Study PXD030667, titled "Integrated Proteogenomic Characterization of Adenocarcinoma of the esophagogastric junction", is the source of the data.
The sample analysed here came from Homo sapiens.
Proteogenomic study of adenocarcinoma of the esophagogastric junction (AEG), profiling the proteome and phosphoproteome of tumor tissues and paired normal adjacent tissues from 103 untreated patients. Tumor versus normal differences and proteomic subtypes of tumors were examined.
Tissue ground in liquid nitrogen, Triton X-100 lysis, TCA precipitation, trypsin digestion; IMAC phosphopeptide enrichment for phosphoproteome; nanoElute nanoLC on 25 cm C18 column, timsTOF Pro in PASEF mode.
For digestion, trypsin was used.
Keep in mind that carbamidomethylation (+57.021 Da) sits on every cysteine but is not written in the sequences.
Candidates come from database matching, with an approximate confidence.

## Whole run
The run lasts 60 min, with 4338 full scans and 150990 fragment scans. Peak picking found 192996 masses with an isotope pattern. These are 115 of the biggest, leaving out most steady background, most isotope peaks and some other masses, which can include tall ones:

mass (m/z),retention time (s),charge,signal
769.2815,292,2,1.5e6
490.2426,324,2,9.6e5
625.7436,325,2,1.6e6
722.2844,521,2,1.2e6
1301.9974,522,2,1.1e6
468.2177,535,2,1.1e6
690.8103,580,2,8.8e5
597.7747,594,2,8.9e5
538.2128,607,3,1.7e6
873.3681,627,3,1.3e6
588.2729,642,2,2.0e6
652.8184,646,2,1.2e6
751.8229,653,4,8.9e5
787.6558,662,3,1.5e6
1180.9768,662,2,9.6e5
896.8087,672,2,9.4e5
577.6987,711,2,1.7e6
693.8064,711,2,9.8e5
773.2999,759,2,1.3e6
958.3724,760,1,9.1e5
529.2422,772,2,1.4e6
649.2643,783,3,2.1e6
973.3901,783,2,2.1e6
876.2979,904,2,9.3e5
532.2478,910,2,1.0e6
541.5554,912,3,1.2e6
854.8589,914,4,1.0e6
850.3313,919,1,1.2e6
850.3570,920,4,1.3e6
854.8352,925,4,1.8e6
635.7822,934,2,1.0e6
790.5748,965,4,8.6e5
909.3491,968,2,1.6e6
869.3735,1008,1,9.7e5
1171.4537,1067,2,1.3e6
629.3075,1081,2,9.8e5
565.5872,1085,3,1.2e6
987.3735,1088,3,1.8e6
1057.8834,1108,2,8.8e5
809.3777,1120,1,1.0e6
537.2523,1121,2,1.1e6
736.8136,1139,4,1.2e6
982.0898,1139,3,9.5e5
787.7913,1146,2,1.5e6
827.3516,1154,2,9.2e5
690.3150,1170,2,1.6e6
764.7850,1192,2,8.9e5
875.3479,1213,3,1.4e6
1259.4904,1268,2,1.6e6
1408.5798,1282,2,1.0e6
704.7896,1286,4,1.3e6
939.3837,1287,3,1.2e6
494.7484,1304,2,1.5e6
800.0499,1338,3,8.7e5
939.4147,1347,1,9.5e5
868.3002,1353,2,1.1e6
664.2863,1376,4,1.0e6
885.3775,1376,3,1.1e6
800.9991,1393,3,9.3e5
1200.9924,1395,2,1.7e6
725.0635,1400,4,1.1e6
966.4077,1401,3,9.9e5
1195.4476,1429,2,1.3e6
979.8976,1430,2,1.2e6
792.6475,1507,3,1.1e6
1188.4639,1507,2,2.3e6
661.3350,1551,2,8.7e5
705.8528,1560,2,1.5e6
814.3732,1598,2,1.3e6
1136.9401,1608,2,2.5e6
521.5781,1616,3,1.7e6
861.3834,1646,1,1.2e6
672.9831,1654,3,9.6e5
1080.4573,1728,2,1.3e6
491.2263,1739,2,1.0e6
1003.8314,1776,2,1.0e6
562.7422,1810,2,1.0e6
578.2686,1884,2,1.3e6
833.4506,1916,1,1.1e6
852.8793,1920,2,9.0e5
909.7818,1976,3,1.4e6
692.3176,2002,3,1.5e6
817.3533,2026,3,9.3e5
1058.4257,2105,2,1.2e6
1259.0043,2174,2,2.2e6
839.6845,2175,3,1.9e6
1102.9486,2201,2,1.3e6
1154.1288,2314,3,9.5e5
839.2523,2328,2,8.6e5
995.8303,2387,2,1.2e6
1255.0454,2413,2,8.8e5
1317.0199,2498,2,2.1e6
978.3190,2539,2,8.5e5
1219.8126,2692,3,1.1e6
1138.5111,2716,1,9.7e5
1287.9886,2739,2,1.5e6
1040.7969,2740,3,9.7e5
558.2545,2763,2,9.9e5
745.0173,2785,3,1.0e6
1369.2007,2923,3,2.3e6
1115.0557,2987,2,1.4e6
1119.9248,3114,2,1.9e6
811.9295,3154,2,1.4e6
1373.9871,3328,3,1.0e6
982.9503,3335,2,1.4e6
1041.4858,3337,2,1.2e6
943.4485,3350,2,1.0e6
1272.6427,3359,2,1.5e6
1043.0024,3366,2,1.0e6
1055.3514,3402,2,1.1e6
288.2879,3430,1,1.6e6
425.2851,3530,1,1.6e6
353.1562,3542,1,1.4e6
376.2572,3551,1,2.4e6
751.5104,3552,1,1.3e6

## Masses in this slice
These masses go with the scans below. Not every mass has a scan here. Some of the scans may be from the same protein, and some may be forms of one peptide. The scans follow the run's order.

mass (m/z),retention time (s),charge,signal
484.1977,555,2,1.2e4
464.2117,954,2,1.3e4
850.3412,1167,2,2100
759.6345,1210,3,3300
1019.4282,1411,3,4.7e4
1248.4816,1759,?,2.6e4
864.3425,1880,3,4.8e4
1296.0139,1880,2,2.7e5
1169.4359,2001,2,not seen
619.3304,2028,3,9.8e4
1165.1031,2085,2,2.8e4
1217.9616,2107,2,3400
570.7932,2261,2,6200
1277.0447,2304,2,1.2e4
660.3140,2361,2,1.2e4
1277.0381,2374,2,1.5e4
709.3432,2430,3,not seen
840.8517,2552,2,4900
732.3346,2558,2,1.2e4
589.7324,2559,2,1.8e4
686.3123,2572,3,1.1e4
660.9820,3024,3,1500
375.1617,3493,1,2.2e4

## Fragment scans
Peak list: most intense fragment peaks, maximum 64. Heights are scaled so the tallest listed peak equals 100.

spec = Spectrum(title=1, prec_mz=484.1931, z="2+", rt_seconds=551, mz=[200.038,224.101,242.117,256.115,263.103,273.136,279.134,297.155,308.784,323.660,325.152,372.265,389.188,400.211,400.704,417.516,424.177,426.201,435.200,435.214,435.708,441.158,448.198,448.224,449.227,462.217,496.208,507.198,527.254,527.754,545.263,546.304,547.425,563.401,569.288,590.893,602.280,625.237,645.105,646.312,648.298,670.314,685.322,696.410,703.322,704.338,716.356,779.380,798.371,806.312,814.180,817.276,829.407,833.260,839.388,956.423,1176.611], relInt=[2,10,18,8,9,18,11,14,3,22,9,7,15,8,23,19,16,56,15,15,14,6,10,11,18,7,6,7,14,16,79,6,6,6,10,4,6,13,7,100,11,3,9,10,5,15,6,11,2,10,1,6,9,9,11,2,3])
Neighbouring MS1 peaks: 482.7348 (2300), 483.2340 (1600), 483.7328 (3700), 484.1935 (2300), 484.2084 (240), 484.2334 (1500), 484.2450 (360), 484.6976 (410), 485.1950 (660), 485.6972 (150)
Ion assignments: b3-H3PO4 at 224.10 | y5(2+) at 273.14 | y6(2+) at 323.66 | b4-H3PO4 at 325.15 | y5-H2O at 527.25 | y5 at 545.26 | y6 at 646.31 | y7-H2O at 685.32
Hits:
1. S(+79.97)PGTPGSER (0.90)
Protein: RING finger protein 223 (RNF223, E7ERA6)

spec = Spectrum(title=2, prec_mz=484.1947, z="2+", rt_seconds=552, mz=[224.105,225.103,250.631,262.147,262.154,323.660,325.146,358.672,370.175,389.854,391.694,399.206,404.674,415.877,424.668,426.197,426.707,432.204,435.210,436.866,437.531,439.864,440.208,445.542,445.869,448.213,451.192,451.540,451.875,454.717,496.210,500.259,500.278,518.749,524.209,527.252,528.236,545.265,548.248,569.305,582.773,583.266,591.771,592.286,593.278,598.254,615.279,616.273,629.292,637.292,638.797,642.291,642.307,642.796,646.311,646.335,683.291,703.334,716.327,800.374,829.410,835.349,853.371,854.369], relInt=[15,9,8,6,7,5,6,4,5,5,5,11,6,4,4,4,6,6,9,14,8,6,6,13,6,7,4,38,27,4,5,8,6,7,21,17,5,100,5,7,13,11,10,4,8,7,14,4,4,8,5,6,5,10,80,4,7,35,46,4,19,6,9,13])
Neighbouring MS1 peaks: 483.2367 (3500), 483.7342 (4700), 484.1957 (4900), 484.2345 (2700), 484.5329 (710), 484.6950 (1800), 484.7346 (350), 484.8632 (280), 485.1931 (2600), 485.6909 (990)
The same precursor as scan 1 and at about the same time. The peaks in common include that scan's y5, y6 and y6(2+).
Ion assignments: y6(2+) at 323.66 | b4-H3PO4 at 325.15 | y8-H2O(2+) at 391.69 | parent-H3PO4(2+) at 435.21 | y4 at 448.21 | y5-H2O at 527.25 | y5-NH3 at 528.24 | y5 at 545.27 | y6-NH3 at 629.29 | y6 at 646.31 | y7 at 703.33
Hits:
1. S(+79.97)PGTPGSER (0.99)
Protein: RING finger protein 223 (RNF223, E7ERA6)

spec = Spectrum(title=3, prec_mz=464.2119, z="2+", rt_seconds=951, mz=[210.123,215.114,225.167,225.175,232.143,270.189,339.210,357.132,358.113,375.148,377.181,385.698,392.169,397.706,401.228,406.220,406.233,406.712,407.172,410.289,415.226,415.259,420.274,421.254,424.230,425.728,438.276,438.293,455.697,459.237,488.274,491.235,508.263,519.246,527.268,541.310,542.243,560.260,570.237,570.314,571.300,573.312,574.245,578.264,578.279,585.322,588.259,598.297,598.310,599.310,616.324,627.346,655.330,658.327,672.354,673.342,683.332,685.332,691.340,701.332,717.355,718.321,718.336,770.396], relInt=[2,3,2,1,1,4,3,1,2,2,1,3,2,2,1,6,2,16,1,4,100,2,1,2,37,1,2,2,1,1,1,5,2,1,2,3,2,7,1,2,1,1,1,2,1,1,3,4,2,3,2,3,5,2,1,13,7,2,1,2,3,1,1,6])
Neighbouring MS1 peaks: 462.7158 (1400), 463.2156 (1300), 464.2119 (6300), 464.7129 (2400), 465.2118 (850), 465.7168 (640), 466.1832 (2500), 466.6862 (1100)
Ion assignments: y2-NH3 at 215.11 | y2 at 232.14 | b2 at 270.19 | b3-H3PO4 at 339.21 | y3-NH3 at 375.15 | y3 at 392.17 | parent-H3PO4(2+) at 415.23 | b4-H3PO4 at 438.28 | parent-NH3(2+) at 455.70 | y4 at 491.24 | y5-H3PO4 at 560.26 | b5-H3PO4 at 598.31 | b6-H3PO4 at 655.33 | y6-H3PO4 at 673.34
Hits:
1. RLS(+79.97)VCGR (0.99)
Protein: Protocadherin-12 (PCDH12, Q9NPG4)

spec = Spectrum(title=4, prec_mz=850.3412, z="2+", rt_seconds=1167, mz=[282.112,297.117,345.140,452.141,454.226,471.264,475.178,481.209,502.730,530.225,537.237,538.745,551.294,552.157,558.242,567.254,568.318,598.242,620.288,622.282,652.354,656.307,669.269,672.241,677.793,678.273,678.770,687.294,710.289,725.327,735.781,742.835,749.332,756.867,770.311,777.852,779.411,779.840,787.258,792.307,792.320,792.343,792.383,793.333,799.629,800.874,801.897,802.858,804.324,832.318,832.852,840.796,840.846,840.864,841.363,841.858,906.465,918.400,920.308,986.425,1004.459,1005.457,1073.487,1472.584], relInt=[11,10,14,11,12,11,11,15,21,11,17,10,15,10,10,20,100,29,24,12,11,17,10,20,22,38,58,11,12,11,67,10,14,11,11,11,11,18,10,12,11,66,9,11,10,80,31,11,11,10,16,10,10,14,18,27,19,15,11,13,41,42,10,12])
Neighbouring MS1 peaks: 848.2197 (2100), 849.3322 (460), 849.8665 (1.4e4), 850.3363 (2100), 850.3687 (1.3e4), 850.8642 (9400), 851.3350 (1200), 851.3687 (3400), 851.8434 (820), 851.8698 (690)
Ion assignments: b3 at 345.14 | y4 at 471.26 | y9(2+) at 502.73 | y10-H3PO4(2+) at 537.24 | y5-NH3 at 551.29 | y5 at 568.32 | b6-H3PO4 at 598.24 | y12-H2O(2+) at 669.27 | y12(2+) at 678.27 | y12(2+) M+1 at 678.77 | y13(2+) at 735.78 | y6 at 749.33 | y9-H3PO4 at 906.47 | y9 at 1004.46 | y9 M+1 at 1005.46 | y10-H3PO4 at 1073.49
Hits:
1. TQDPSS(+79.97)PGTT(+79.97)PPQAR (0.95)
Protein: Chromatin assembly factor 1 subunit B (CHAF1B, Q13112)

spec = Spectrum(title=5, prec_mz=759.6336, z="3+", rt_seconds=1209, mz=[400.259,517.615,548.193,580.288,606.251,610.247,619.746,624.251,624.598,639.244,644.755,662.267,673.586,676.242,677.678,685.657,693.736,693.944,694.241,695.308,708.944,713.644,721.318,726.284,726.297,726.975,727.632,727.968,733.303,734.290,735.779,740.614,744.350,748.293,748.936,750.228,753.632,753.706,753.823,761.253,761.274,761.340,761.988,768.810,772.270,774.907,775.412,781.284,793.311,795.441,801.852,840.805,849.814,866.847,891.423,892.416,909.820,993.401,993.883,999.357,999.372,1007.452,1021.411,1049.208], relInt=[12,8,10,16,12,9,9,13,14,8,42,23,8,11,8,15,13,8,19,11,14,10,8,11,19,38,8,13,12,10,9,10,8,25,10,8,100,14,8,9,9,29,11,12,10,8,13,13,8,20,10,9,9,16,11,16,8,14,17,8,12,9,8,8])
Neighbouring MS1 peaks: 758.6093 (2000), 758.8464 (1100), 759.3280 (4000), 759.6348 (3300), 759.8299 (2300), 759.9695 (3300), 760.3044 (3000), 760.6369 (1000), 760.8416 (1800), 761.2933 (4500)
Ion assignments: b10(2+) at 610.25 | b11-H3PO4(2+) at 644.76 | y17(3+) at 662.27 | b5 at 676.24 | b11(2+) at 693.74 | b11(2+) M+1 at 694.24 | y6 at 695.31 | parent-H3PO4(3+) at 726.98 | parent-H2O(3+) at 753.63 | b6-H2O at 772.27 | b14-NH3(2+) at 840.81 | y15(2+) at 866.85 | y8 at 891.42
Hits:
1. EYDHMNGSRES(+79.97)PVDCSVSK (0.85)
2. EYDHMNGS(+79.97)RESPVDCSVSK (0.05)
The peaks do not settle the modification site.
Protein: Friend leukemia integration 1 transcription factor (FLI1, Q01543)

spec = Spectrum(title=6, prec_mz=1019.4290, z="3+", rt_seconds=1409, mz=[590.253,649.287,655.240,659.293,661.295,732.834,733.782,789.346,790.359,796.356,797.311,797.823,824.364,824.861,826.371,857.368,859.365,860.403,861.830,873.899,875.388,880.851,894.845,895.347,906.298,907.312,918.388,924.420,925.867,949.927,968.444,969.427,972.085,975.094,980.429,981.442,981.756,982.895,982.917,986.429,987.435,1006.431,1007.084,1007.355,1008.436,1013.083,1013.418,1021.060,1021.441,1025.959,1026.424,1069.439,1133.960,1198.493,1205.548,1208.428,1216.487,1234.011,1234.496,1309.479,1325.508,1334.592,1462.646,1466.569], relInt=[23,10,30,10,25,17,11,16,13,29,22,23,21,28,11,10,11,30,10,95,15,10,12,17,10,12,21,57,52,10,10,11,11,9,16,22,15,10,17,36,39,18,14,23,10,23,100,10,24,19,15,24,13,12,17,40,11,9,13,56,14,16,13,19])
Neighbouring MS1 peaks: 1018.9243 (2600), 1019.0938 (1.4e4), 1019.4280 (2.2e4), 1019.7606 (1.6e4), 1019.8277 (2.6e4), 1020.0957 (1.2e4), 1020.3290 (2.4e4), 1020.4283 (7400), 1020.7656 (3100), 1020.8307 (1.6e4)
Ion assignments: none
Hits: no peptide assigned

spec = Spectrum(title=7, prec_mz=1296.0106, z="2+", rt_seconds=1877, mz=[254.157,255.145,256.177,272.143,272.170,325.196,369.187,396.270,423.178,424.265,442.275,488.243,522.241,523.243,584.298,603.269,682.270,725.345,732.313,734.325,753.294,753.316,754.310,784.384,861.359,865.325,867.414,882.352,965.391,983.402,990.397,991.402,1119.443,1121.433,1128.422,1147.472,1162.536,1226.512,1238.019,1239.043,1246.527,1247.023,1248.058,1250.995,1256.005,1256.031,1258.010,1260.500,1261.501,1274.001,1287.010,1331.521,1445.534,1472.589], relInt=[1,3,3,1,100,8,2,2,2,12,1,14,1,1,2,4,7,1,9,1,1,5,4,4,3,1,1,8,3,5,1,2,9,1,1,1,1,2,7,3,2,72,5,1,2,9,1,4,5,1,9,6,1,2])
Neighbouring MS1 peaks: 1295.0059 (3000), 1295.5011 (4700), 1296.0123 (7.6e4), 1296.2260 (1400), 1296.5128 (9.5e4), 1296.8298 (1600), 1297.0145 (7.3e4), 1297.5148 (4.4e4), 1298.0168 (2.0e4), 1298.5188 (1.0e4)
Ion assignments: y2-NH3 at 255.15 | b2 at 256.18 | y2 at 272.17 | b3-H3PO4 at 325.20 | y3-H2O at 369.19 | b3 at 423.18 | b4-H3PO4 at 424.27 | y4 at 488.24 | b4 at 522.24 | b5-H3PO4 at 584.30 | y5 at 603.27 | b5 at 682.27 | y6 at 732.31 | b6 at 753.32 | b7-H3PO4 at 784.38 | y7 at 861.36 | b7-NH3 at 865.33 | b7 at 882.35 | b8-H2O at 965.39 | b8 at 983.40 | y8 at 990.40 | y8 M+1 at 991.40 | y9 at 1119.44 | b10-H3PO4 at 1162.54 | parent-H3PO4(2+) at 1247.02 | b10 at 1260.50 | b10 M+1 at 1261.50 | parent-H2O(2+) at 1287.01 | y11 at 1331.52 | b12 at 1472.59
Hits:
1. RVS(+79.97)VCAETYNPDEEEEDTDPR (0.99)
Protein: cAMP-dependent protein kinase type II-alpha regulatory subunit (PRKAR2A, P13861)

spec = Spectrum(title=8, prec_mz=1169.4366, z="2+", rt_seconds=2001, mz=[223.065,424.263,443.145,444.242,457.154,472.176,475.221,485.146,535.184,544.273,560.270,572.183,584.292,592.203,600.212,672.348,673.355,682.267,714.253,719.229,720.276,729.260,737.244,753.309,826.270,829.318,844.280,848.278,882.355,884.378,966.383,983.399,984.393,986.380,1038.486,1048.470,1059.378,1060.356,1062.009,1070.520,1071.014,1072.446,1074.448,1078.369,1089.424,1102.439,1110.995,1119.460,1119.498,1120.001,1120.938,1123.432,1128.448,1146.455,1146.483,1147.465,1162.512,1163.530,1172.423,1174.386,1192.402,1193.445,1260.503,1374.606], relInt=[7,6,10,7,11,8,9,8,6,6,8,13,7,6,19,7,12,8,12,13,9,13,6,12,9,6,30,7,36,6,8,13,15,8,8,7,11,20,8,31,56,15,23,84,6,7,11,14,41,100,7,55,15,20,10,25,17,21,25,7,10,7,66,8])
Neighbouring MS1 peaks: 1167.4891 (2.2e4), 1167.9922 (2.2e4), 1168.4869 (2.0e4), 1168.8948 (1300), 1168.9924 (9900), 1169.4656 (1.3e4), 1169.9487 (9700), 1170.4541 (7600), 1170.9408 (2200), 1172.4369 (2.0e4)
Against scan 7, this peptide measures about 253.15 Da lighter. The peaks in common include scan 7's b5, b6, b7, b8 and b10. Moved by the same mass: scan 7's y8 to 737.24 (y6 here), y11 to 1078.37 (y9 here).
Ion assignments: b4-H3PO4 at 424.26 | b5-H3PO4 at 584.29 | PDEEE internal at 600.21 | b5 at 682.27 | y6-H2O at 719.23 | y6 at 737.24 | b6 at 753.31 | y7-H2O at 848.28 | b7 at 882.36 | b8-NH3 at 966.38 | b8 at 983.40 | b16-NH3(2+) at 986.38 | b9-H3PO4 at 1048.47 | y9-H2O at 1060.36 | y9 at 1078.37 | b9-H2O at 1128.45 | b9 at 1146.46 | b9 M+1 at 1147.47 | b10-H3PO4 at 1162.51 | y10-H2O at 1174.39 | y10 at 1192.40 | b10 at 1260.50 | b12-H3PO4 at 1374.61
Hits:
1. RVS(+79.97)VCAETYNPDEEEEDTD (0.99)
Protein: cAMP-dependent protein kinase type II-alpha regulatory subunit (PRKAR2A, P13861)

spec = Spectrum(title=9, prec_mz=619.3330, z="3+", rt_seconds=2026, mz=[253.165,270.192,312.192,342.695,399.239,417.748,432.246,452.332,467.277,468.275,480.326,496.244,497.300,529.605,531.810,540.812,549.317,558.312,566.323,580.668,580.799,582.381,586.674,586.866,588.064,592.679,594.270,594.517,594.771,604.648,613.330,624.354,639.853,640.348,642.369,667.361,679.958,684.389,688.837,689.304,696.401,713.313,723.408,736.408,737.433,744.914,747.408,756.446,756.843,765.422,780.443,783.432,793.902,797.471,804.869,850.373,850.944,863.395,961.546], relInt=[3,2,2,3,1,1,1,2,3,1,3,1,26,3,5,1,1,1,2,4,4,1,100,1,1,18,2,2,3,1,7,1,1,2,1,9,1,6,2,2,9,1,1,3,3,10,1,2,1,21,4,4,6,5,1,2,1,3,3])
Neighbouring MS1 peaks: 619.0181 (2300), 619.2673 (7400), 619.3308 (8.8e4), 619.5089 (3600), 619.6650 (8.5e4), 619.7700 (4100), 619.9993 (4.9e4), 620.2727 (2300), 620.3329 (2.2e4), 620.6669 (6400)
Ion assignments: b2-NH3 at 253.17 | b2 at 270.19 | b3 at 399.24 | y9(2+) at 496.24 | y15(3+) at 529.61 | parent-H3PO4(3+) at 586.67 | parent-H2O(3+) at 613.33 | y15-H3PO4(2+) at 744.91 | y15(2+) at 793.90
Hits:
1. LREARAPASVLPAAT(+79.97)PR (0.50)
2. LREARAPAS(+79.97)VLPAATPR (0.10)
3. other (0.40)
The peaks do not settle the modification site.
Protein: cAMP-dependent protein kinase type II-alpha regulatory subunit (PRKAR2A, P13861), if the peptide is right

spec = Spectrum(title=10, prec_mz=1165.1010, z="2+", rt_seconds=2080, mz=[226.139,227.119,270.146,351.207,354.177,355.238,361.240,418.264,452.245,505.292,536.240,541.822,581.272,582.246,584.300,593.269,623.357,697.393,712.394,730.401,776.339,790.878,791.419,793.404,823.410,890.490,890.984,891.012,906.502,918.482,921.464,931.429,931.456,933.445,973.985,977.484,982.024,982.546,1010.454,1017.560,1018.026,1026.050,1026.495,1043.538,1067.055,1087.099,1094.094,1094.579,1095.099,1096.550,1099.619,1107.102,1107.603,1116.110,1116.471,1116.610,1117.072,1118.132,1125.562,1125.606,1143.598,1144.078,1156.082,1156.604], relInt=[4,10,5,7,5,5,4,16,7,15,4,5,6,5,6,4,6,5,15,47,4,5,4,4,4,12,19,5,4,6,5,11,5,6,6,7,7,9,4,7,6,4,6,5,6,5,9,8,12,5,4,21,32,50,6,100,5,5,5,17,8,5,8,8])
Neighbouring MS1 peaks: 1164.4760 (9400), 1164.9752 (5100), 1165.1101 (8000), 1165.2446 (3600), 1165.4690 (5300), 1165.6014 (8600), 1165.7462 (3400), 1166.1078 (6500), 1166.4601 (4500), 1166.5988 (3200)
Ion assignments: b3 at 270.15 | QQP internal at 354.18 | y3 at 361.24 | y4 at 418.26 | b5-H3PO4 at 452.25 | y5 at 505.29 | PQSGTL internal at 584.30 | b12-H3PO4(2+) at 623.36 | y7-H2O at 712.39 | y7 at 730.40 | y16(2+) at 890.49 | y16(2+) M+1 at 890.98 | b8 at 931.43 | y17(2+) at 973.99 | b9-H2O at 1010.45 | b19-H2O(2+) at 1026.50 | parent-H3PO4(2+) at 1116.11 | parent-H3PO4(2+) M+1 at 1116.61 | parent-H2O(2+) at 1156.08 | parent-NH3(2+) at 1156.60
Hits:
1. TPALS(+79.97)PQRPLTTQQPQSGTLK (0.60)
2. T(+79.97)PALSPQRPLTTQQPQSGTLK (0.30)
The peaks do not settle the modification site.
Protein: Synapsin-2 (SYN2, Q92777)

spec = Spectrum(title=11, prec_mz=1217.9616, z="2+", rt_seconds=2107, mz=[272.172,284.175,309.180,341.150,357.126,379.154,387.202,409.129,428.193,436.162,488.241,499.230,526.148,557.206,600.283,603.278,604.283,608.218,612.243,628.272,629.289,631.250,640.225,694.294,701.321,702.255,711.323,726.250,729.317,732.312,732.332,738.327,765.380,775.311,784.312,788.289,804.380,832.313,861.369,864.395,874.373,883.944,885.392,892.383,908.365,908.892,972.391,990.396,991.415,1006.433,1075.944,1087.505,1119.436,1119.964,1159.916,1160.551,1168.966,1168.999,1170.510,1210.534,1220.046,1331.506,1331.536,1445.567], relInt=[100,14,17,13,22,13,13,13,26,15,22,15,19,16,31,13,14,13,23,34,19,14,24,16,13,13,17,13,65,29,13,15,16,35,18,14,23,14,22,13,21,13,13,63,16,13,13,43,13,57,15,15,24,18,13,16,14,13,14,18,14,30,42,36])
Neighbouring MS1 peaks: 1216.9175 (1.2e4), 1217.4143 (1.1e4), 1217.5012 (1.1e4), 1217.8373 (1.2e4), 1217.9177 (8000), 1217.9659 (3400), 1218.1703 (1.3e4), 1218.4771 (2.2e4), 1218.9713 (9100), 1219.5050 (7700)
Relative to scan 7, the neutral mass is about 156.10 Da lighter. The peaks in common include scan 7's y2, y4, y5, y6, y7, y8, y9 and y11. Moved by the same mass: that scan's b7 to 726.25 (b6 here).
Ion assignments: y2 at 272.17 | y3 at 387.20 | b4-H3PO4 at 428.19 | y4 at 488.24 | b5-H3PO4 at 499.23 | y5 at 603.28 | b6-H3PO4 at 628.27 | b6 at 726.25 | b7-H3PO4 at 729.32 | y6 at 732.31 | y7 at 861.37 | b8-H3PO4 at 892.38 | y8-H2O at 972.39 | y8 at 990.40 | b9-H3PO4 at 1006.43 | y18-H2O(2+) at 1075.94 | y9 at 1119.44 | y19-NH3(2+) at 1159.92 | parent-H3PO4(2+) at 1168.97 | y11 at 1331.54 | y12 at 1445.57
Hits:
1. VS(+79.97)VCAETYNPDEEEEDTDPR (0.95)
Protein: cAMP-dependent protein kinase type II-alpha regulatory subunit (PRKAR2A, P13861)

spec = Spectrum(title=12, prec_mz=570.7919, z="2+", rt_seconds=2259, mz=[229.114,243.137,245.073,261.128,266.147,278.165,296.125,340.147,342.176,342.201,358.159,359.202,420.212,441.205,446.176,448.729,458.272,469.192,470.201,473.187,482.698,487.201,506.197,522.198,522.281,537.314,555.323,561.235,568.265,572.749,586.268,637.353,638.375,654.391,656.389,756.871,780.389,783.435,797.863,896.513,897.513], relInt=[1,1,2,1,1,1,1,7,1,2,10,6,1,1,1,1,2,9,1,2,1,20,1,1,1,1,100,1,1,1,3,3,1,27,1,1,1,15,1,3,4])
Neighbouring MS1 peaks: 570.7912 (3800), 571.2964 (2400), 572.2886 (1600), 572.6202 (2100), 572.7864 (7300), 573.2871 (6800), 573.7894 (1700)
Ion assignments: b2 at 245.07 | y5(2+) at 278.17 | b3-H2O at 340.15 | y3-NH3 at 342.18 | LEV internal at 342.20 | b3 at 358.16 | y3 at 359.20 | y4 at 458.27 | b4-H2O at 469.19 | b4 at 487.20 | y5-H2O at 537.31 | y5 at 555.32 | b5-H2O at 568.27 | b5 at 586.27 | y6 at 654.39 | y7 at 783.44 | y8 at 896.51
Hits:
1. EDLEVPVPSR (0.99)
Protein: cAMP-dependent protein kinase type II-alpha regulatory subunit (PRKAR2A, P13861)

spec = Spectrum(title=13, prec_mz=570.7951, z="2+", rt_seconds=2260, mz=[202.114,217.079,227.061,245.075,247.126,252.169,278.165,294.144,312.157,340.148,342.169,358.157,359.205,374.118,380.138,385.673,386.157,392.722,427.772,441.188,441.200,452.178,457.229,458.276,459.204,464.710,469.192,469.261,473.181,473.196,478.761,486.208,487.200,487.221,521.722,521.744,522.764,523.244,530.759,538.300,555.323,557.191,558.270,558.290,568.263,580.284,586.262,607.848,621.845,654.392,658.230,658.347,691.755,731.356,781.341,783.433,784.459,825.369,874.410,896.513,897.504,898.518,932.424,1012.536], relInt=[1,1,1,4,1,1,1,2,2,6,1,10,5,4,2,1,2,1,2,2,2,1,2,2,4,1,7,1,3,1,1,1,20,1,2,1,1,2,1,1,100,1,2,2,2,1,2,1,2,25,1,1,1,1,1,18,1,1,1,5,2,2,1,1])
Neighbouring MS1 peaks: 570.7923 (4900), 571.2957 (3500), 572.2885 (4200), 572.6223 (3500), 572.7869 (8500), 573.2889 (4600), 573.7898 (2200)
Same precursor as scan 12 and at about the same time. The peaks in common include that scan's b5, y3, y4, y5, y5(2+), y6, y7 and y8.
Ion assignments: a2 at 217.08 | b2 at 245.08 | y5(2+) at 278.17 | b3-H2O at 340.15 | b3 at 358.16 | y3 at 359.21 | DLEV internal at 457.23 | y4 at 458.28 | a4 at 459.20 | b4-H2O at 469.19 | b4 at 487.20 | y5-NH3 at 538.30 | y5 at 555.32 | b5-H2O at 568.26 | b5 at 586.26 | y6 at 654.39 | y7 at 783.43 | y8 at 896.51
Hits:
1. EDLEVPVPSR (0.99)
Protein: cAMP-dependent protein kinase type II-alpha regulatory subunit (PRKAR2A, P13861)

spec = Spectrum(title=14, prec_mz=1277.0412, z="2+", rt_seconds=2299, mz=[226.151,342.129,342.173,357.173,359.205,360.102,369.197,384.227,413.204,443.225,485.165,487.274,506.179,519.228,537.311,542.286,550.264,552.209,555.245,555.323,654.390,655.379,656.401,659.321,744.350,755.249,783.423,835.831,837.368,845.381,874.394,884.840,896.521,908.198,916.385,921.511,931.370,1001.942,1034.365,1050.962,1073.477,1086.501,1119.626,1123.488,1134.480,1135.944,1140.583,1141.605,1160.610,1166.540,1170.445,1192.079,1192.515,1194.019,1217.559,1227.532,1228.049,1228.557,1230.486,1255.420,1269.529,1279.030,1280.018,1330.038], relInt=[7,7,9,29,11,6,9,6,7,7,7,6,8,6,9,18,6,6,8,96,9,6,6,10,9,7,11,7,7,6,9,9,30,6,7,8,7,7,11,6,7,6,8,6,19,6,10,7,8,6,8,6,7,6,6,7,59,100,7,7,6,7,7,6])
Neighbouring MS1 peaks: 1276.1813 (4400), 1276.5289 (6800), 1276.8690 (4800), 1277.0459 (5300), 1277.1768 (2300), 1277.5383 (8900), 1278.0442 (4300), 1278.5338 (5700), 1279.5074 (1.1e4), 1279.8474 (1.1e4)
Against scan 13, this peptide measures about 1412.49 Da heavier. The peaks in common include scan 13's y3, y5, y6, y7 and y8.
Ion assignments: y3-NH3 at 342.17 | b4 at 357.17 | y3 at 359.21 | DED internal at 360.10 | y5-H2O at 537.31 | b6 at 542.29 | y5 at 555.32 | y6 at 654.39 | b8 at 744.35 | y7 at 783.42 | y8 at 896.52 | y20(2+) at 1134.48 | y10 at 1140.58 | y22(2+) at 1227.53 | parent-H3PO4(2+) at 1228.05 | parent-H3PO4(2+) M+1 at 1228.56
Hits:
1. VADAKGDSES(+79.97)EEDEDLEVPVPSR (0.90)
2. VADAKGDS(+79.97)ESEEDEDLEVPVPSR (0.10)
The peaks do not settle the modification site.
Protein: cAMP-dependent protein kinase type II-alpha regulatory subunit (PRKAR2A, P13861)

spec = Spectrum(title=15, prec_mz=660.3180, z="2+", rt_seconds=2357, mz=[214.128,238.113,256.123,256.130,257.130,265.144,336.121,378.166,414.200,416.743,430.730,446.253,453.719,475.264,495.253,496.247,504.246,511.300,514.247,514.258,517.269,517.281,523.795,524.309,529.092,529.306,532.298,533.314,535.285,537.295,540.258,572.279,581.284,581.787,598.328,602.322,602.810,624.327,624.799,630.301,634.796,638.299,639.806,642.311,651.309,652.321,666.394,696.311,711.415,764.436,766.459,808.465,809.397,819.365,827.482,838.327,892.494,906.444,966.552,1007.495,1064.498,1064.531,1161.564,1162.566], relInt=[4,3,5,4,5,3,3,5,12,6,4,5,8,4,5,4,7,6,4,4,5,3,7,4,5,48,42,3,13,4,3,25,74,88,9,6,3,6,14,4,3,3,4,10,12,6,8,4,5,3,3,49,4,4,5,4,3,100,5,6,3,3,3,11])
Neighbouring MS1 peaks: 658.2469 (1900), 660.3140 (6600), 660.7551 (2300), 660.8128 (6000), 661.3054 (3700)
Ion assignments: b3 at 256.13 | b5 at 414.20 | y8(2+) at 453.72 | y9-H2O(2+) at 495.25 | y9(2+) at 504.25 | y5-H2O at 511.30 | y5 at 529.31 | y11-H3PO4(2+) at 532.30 | y11-H2O(2+) at 572.28 | y11(2+) at 581.28 | y11(2+) M+1 at 581.79 | y6-H3PO4 at 598.33 | b7 at 624.33 | y12(2+) at 624.80 | parent-H2O(2+) at 651.31 | y6 at 696.31 | y7-H3PO4 at 711.42 | y8-H3PO4 at 808.47 | y7 at 809.40 | y8 at 906.44 | y10-H3PO4 at 966.55 | y9 at 1007.50 | y10 at 1064.50 | y11 at 1161.56
Hits:
1. ASPGTPLS(+79.97)PGSLR (0.99)
Protein: Solute carrier organic anion transporter family member 4A1 (SLCO4A1, Q96BD0)

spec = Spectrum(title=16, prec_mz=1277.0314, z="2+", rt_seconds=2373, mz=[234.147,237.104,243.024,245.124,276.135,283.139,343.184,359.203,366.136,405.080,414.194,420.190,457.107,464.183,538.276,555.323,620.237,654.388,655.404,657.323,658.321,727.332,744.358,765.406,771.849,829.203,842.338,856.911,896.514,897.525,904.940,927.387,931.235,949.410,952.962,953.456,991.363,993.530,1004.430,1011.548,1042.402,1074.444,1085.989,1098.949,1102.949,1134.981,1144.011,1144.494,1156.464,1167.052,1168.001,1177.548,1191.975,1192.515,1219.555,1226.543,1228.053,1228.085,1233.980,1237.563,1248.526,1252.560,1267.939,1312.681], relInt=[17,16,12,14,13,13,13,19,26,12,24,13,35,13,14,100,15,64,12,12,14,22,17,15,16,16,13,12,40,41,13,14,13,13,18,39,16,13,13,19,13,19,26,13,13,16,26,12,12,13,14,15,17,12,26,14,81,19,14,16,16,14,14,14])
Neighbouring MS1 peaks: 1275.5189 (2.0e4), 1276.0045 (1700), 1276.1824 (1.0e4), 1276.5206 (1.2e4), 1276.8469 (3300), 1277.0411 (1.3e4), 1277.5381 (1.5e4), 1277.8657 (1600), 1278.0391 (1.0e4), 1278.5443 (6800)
The same precursor as scan 14. Shared peaks include scan 14's b8, y3, y5, y6 and y8.
Ion assignments: y2-NH3 at 245.12 | y3 at 359.20 | y5 at 555.32 | y6 at 654.39 | b7 at 657.32 | b8-NH3 at 727.33 | b8 at 744.36 | y8 at 896.51 | y8 M+1 at 897.53 | b18-NH3(2+) at 991.36 | y9-H2O at 993.53 | y9 at 1011.55 | y19(2+) at 1098.95 | y21(2+) at 1191.98 | parent-H3PO4(2+) at 1228.05
Hits:
1. VADAKGDSES(+79.97)EEDEDLEVPVPSR (0.55)
2. VADAKGDS(+79.97)ESEEDEDLEVPVPSR (0.35)
The peaks do not settle the modification site.
Protein: cAMP-dependent protein kinase type II-alpha regulatory subunit (PRKAR2A, P13861)

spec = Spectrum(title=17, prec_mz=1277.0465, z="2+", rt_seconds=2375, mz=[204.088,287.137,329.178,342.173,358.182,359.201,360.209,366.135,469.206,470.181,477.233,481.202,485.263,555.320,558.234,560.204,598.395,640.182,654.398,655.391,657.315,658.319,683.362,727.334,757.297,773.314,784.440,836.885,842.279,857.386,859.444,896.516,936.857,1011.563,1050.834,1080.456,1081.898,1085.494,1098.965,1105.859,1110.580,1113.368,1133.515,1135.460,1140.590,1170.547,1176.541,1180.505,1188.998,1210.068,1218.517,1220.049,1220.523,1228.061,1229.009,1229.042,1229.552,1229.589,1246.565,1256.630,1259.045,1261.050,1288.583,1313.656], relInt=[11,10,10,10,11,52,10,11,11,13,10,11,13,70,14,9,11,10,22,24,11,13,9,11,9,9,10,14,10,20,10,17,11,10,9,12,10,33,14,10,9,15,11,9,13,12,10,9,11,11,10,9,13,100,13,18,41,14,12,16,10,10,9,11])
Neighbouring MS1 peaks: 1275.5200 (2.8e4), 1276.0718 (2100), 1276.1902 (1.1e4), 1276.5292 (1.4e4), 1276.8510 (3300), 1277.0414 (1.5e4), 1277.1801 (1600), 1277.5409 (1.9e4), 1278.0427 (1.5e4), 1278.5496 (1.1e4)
Ion assignments: y3-NH3 at 342.17 | y3 at 359.20 | b5 at 485.26 | y5 at 555.32 | y6 at 654.40 | b7 at 657.32 | b8-NH3 at 727.33 | y8 at 896.52 | y9 at 1011.56 | y20-H3PO4(2+) at 1085.49 | y19(2+) at 1098.97 | y10 at 1140.59 | y22-H2O(2+) at 1218.52 | parent-H3PO4(2+) at 1228.06
Hits:
1. VADAKGDSES(+79.97)EEDEDLEVPVPSR (0.45)
2. VADAKGDS(+79.97)ESEEDEDLEVPVPSR (0.45)
The peaks do not settle the modification site.
Protein: cAMP-dependent protein kinase type II-alpha regulatory subunit (PRKAR2A, P13861)

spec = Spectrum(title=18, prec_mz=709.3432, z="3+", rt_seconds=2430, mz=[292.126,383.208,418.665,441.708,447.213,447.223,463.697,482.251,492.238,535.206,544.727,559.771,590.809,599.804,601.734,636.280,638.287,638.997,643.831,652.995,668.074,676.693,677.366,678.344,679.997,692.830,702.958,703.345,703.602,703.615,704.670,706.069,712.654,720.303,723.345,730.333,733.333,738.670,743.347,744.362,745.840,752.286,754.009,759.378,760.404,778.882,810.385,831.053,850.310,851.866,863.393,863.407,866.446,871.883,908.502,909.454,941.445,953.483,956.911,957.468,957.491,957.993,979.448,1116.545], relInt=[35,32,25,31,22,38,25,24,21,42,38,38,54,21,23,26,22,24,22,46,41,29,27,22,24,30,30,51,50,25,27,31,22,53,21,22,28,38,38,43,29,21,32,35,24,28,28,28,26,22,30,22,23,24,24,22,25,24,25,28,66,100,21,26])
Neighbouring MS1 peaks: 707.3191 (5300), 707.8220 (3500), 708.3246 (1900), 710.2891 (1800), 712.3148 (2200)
Ion assignments: b3-H2O at 292.13 | y4 at 492.24 | parent-H3PO4(3+) at 676.69 | parent-H2O(3+) at 703.35 | y7 at 743.35 | y18-H3PO4(2+) at 908.50 | y9 at 953.48 | y18(2+) at 957.49 | y18(2+) M+1 at 957.99
Hits:
1. DPPSITPAVKS(+79.97)PLPGPSEEK (0.40)
2. DPPSIT(+79.97)PAVKSPLPGPSEEK (0.15)
3. other (0.45)
The peaks do not settle the modification site.
Protein: Chromatin assembly factor 1 subunit B (CHAF1B, Q13112), if the peptide is right

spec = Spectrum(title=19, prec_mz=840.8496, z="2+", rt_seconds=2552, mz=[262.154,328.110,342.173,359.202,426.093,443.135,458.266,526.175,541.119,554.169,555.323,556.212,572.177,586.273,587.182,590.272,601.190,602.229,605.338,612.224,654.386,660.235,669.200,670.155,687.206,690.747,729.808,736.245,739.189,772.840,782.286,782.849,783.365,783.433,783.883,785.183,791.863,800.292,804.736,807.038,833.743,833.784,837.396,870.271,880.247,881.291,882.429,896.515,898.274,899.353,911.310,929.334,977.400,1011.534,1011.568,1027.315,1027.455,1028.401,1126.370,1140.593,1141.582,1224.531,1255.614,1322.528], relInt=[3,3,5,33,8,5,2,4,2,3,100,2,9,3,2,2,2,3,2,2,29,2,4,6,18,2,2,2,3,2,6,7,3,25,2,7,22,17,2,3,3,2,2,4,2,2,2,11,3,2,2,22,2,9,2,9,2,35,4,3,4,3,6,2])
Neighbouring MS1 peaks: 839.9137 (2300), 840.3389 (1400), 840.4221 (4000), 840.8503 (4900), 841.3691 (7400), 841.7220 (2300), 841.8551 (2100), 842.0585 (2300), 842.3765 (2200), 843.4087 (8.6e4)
Against scan 14, the neutral mass is about 872.38 Da lighter. Shared peaks include that scan's y3, y5, y6, y7, y8 and y10.
Ion assignments: y2 at 262.15 | b3-H3PO4 at 328.11 | y3-NH3 at 342.17 | y3 at 359.20 | b3 at 426.09 | b4-H3PO4 at 443.14 | y4 at 458.27 | b4 at 541.12 | y5 at 555.32 | b5-H3PO4 at 572.18 | y6 at 654.39 | b5 at 670.16 | b6-H3PO4 at 687.21 | y7 at 783.43 | b6 at 785.18 | parent-H3PO4(2+) at 791.86 | b7-H3PO4 at 800.29 | a7 at 870.27 | b7-H2O at 880.25 | y8 at 896.52 | b7 at 898.27 | b8-H3PO4 at 929.33 | y9 at 1011.53 | b8 at 1027.32 | b9-H3PO4 at 1028.40 | b9 at 1126.37 | y10 at 1140.59 | b11-H3PO4 at 1224.53 | y11 at 1255.61 | b11 at 1322.53
Hits:
1. S(+79.97)EEDEDLEVPVPSR (0.99)
Protein: cAMP-dependent protein kinase type II-alpha regulatory subunit (PRKAR2A, P13861)

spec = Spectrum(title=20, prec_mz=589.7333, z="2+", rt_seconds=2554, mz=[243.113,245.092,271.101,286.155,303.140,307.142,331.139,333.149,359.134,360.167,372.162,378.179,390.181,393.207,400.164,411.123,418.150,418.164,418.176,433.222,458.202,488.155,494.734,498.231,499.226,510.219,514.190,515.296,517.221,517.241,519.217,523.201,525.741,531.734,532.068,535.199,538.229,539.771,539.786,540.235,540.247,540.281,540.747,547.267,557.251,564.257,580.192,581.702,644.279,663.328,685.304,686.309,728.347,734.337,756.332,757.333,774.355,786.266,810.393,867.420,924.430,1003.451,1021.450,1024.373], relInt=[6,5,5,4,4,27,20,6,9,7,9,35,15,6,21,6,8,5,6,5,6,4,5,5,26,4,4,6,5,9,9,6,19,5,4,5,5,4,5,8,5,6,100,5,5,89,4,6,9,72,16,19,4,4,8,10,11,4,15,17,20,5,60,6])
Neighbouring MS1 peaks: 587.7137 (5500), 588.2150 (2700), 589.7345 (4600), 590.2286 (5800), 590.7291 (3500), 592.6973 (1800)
Ion assignments: b4-H3PO4 at 271.10 | VW internal at 286.16 | y2 at 307.14 | y3-H2O at 360.17 | y3 at 378.18 | WAC internal at 418.15 | FVW internal at 433.22 | VWAC internal at 517.22 | b6-H3PO4 at 517.24 | parent-H3PO4(2+) at 540.75 | y4 at 564.26 | y5 at 663.33 | b8-H3PO4 at 774.36 | y6 at 810.39 | y7 at 867.42 | y8 at 924.43
Hits:
1. S(+79.97)SGGFVWACK (0.55)
2. SS(+79.97)GGFVWACK (0.45)
The peaks do not settle the modification site.
Protein: Isocitrate dehydrogenase [NADP], mitochondrial (IDH2, P48735)

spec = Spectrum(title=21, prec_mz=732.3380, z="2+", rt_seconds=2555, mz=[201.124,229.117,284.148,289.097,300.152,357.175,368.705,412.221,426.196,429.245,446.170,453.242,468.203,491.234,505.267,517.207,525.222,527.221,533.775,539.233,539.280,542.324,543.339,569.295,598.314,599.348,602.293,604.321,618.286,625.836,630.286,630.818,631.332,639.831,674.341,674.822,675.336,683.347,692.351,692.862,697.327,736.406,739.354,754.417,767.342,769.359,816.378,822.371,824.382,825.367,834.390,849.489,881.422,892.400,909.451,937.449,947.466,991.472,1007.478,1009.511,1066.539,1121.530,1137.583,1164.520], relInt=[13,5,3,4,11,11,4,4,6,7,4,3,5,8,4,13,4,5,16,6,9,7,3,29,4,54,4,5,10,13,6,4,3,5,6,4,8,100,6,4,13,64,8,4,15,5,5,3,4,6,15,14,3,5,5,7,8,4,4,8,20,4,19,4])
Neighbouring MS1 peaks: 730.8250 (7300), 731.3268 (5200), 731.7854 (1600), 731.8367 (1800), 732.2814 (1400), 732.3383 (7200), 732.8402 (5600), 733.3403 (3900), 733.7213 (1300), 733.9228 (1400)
Ion assignments: a2 at 201.12 | b2 at 229.12 | AGC internal at 289.10 | b3 at 300.15 | b4 at 357.18 | y7-H3PO4(2+) at 368.71 | y4-H3PO4 at 429.25 | GCIH internal at 468.20 | y9-H3PO4(2+) at 505.27 | b5 at 517.21 | y4 at 527.22 | y10-H3PO4(2+) at 533.78 | y5-H3PO4 at 542.32 | y11-H3PO4(2+) at 569.30 | y6-H3PO4 at 599.35 | a6 at 602.29 | y11(2+) at 618.29 | y12-H3PO4(2+) at 625.84 | b6 at 630.29 | y12(2+) at 674.82 | parent-H3PO4(2+) at 683.35 | y6 at 697.33 | y7-H3PO4 at 736.41 | a7 at 739.35 | b7 at 767.34 | y7-H2O at 816.38 | b8 at 824.38 | y7 at 834.39 | y8-H3PO4 at 849.49 | a9 at 909.45 | b9 at 937.45 | y8 at 947.47 | y9-H3PO4 at 1009.51 | y10-H3PO4 at 1066.54 | y11-H3PO4 at 1137.58 | y10 at 1164.52
Hits:
1. DLAGCIHGLS(+79.97)NVK (0.99)
Protein: Isocitrate dehydrogenase [NADP], mitochondrial (IDH2, P48735)

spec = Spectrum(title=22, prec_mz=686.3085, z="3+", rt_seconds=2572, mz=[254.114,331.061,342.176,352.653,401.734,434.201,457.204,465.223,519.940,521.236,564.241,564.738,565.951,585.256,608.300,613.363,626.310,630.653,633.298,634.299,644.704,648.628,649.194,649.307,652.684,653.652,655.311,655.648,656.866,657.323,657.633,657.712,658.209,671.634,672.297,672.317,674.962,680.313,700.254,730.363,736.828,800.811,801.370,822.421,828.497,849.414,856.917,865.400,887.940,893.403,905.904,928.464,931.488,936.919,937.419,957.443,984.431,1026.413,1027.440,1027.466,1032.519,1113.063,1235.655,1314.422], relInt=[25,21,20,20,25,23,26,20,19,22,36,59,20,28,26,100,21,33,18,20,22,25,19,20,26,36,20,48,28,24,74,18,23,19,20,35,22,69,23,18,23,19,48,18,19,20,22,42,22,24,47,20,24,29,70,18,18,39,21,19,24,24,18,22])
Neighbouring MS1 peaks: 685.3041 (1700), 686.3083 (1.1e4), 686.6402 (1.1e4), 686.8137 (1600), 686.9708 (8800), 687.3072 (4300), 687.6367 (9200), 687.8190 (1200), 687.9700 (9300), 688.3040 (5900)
Ion assignments: none
Hits: no confident match

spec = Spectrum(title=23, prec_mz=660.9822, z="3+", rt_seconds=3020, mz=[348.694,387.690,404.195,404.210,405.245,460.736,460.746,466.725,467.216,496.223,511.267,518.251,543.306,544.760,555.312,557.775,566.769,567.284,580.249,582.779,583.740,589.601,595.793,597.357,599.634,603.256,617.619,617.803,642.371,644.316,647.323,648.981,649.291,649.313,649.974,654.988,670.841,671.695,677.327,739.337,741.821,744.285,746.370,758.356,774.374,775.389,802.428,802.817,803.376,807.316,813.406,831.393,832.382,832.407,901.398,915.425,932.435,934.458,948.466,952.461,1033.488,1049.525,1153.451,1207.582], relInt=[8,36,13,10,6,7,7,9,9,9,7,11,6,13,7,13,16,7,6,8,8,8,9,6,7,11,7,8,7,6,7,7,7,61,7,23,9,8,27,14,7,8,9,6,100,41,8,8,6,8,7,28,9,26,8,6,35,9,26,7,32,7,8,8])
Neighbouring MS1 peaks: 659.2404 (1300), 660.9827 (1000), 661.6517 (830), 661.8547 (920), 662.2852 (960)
Ion assignments: y6(2+) at 387.69 | y8(2+) at 466.73 | b5-H3PO4 at 543.31 | b11-H3PO4(2+) at 555.31 | parent-H2O(3+) at 654.99 | y12(2+) at 670.84 | y5 at 677.33 | y6 at 774.37 | y7 at 831.39 | y8-NH3 at 915.43 | y8 at 932.44 | b8 at 948.47 | y9 at 1033.49 | b11 at 1207.58
Hits:
1. AFRVS(+79.97)PPLTTGPPEFER (0.90)
Protein: Leukotriene C4 synthase (LTC4S, Q16873)

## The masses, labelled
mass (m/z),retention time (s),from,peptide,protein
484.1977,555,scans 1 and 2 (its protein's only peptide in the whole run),S(+79.97)PGTPGSER,RNF223 (rests on one peptide)
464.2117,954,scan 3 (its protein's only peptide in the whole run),RLS(+79.97)VCGR,PCDH12 (rests on one peptide)
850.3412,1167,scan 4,TQDPSS(+79.97)PGTT(+79.97)PPQAR,CHAF1B
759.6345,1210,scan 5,EYDHMNGSRES(+79.97)PVDCSVSK (site uncertain),FLI1
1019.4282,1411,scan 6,unknown,-
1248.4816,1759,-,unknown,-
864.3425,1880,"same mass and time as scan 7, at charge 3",RVS(+79.97)VCAETYNPDEEEEDTDPR,PRKAR2A
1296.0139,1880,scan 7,RVS(+79.97)VCAETYNPDEEEEDTDPR,PRKAR2A
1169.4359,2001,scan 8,RVS(+79.97)VCAETYNPDEEEEDTD,PRKAR2A
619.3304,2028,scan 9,LREARAPASVLPAAT(+79.97)PR (uncertain),"PRKAR2A, if the peptide is right"
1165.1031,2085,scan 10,TPALS(+79.97)PQRPLTTQQPQSGTLK (site uncertain),SYN2
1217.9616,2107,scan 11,VS(+79.97)VCAETYNPDEEEEDTDPR,PRKAR2A
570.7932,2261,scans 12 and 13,EDLEVPVPSR,PRKAR2A
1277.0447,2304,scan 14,VADAKGDSES(+79.97)EEDEDLEVPVPSR (site uncertain),PRKAR2A
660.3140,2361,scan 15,ASPGTPLS(+79.97)PGSLR,SLCO4A1
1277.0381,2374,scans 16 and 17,VADAKGDSES(+79.97)EEDEDLEVPVPSR (site uncertain),PRKAR2A
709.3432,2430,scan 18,DPPSITPAVKS(+79.97)PLPGPSEEK (only a guess),"CHAF1B, if the peptide is right"
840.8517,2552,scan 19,S(+79.97)EEDEDLEVPVPSR,PRKAR2A
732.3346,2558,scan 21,DLAGCIHGLS(+79.97)NVK,IDH2
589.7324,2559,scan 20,S(+79.97)SGGFVWACK (site uncertain),IDH2
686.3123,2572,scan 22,unknown,-
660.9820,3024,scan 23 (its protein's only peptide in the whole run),AFRVS(+79.97)PPLTTGPPEFER,LTC4S (rests on one peptide)
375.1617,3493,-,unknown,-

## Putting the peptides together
- Scans 7, 8, 11, 12, 13, 14, 16, 17 and 19: 6 peptides of cAMP-dependent protein kinase type II-alpha regulatory subunit (PRKAR2A, P13861). These scans cover residues 71-93 and 97-117 of its 404 residues. Scan 9 may belong here too.
- Scans 20 and 21: 2 peptides of Isocitrate dehydrogenase [NADP], mitochondrial (IDH2, P48735). These scans cover residues 300-309 and 414-426 of its 452 residues.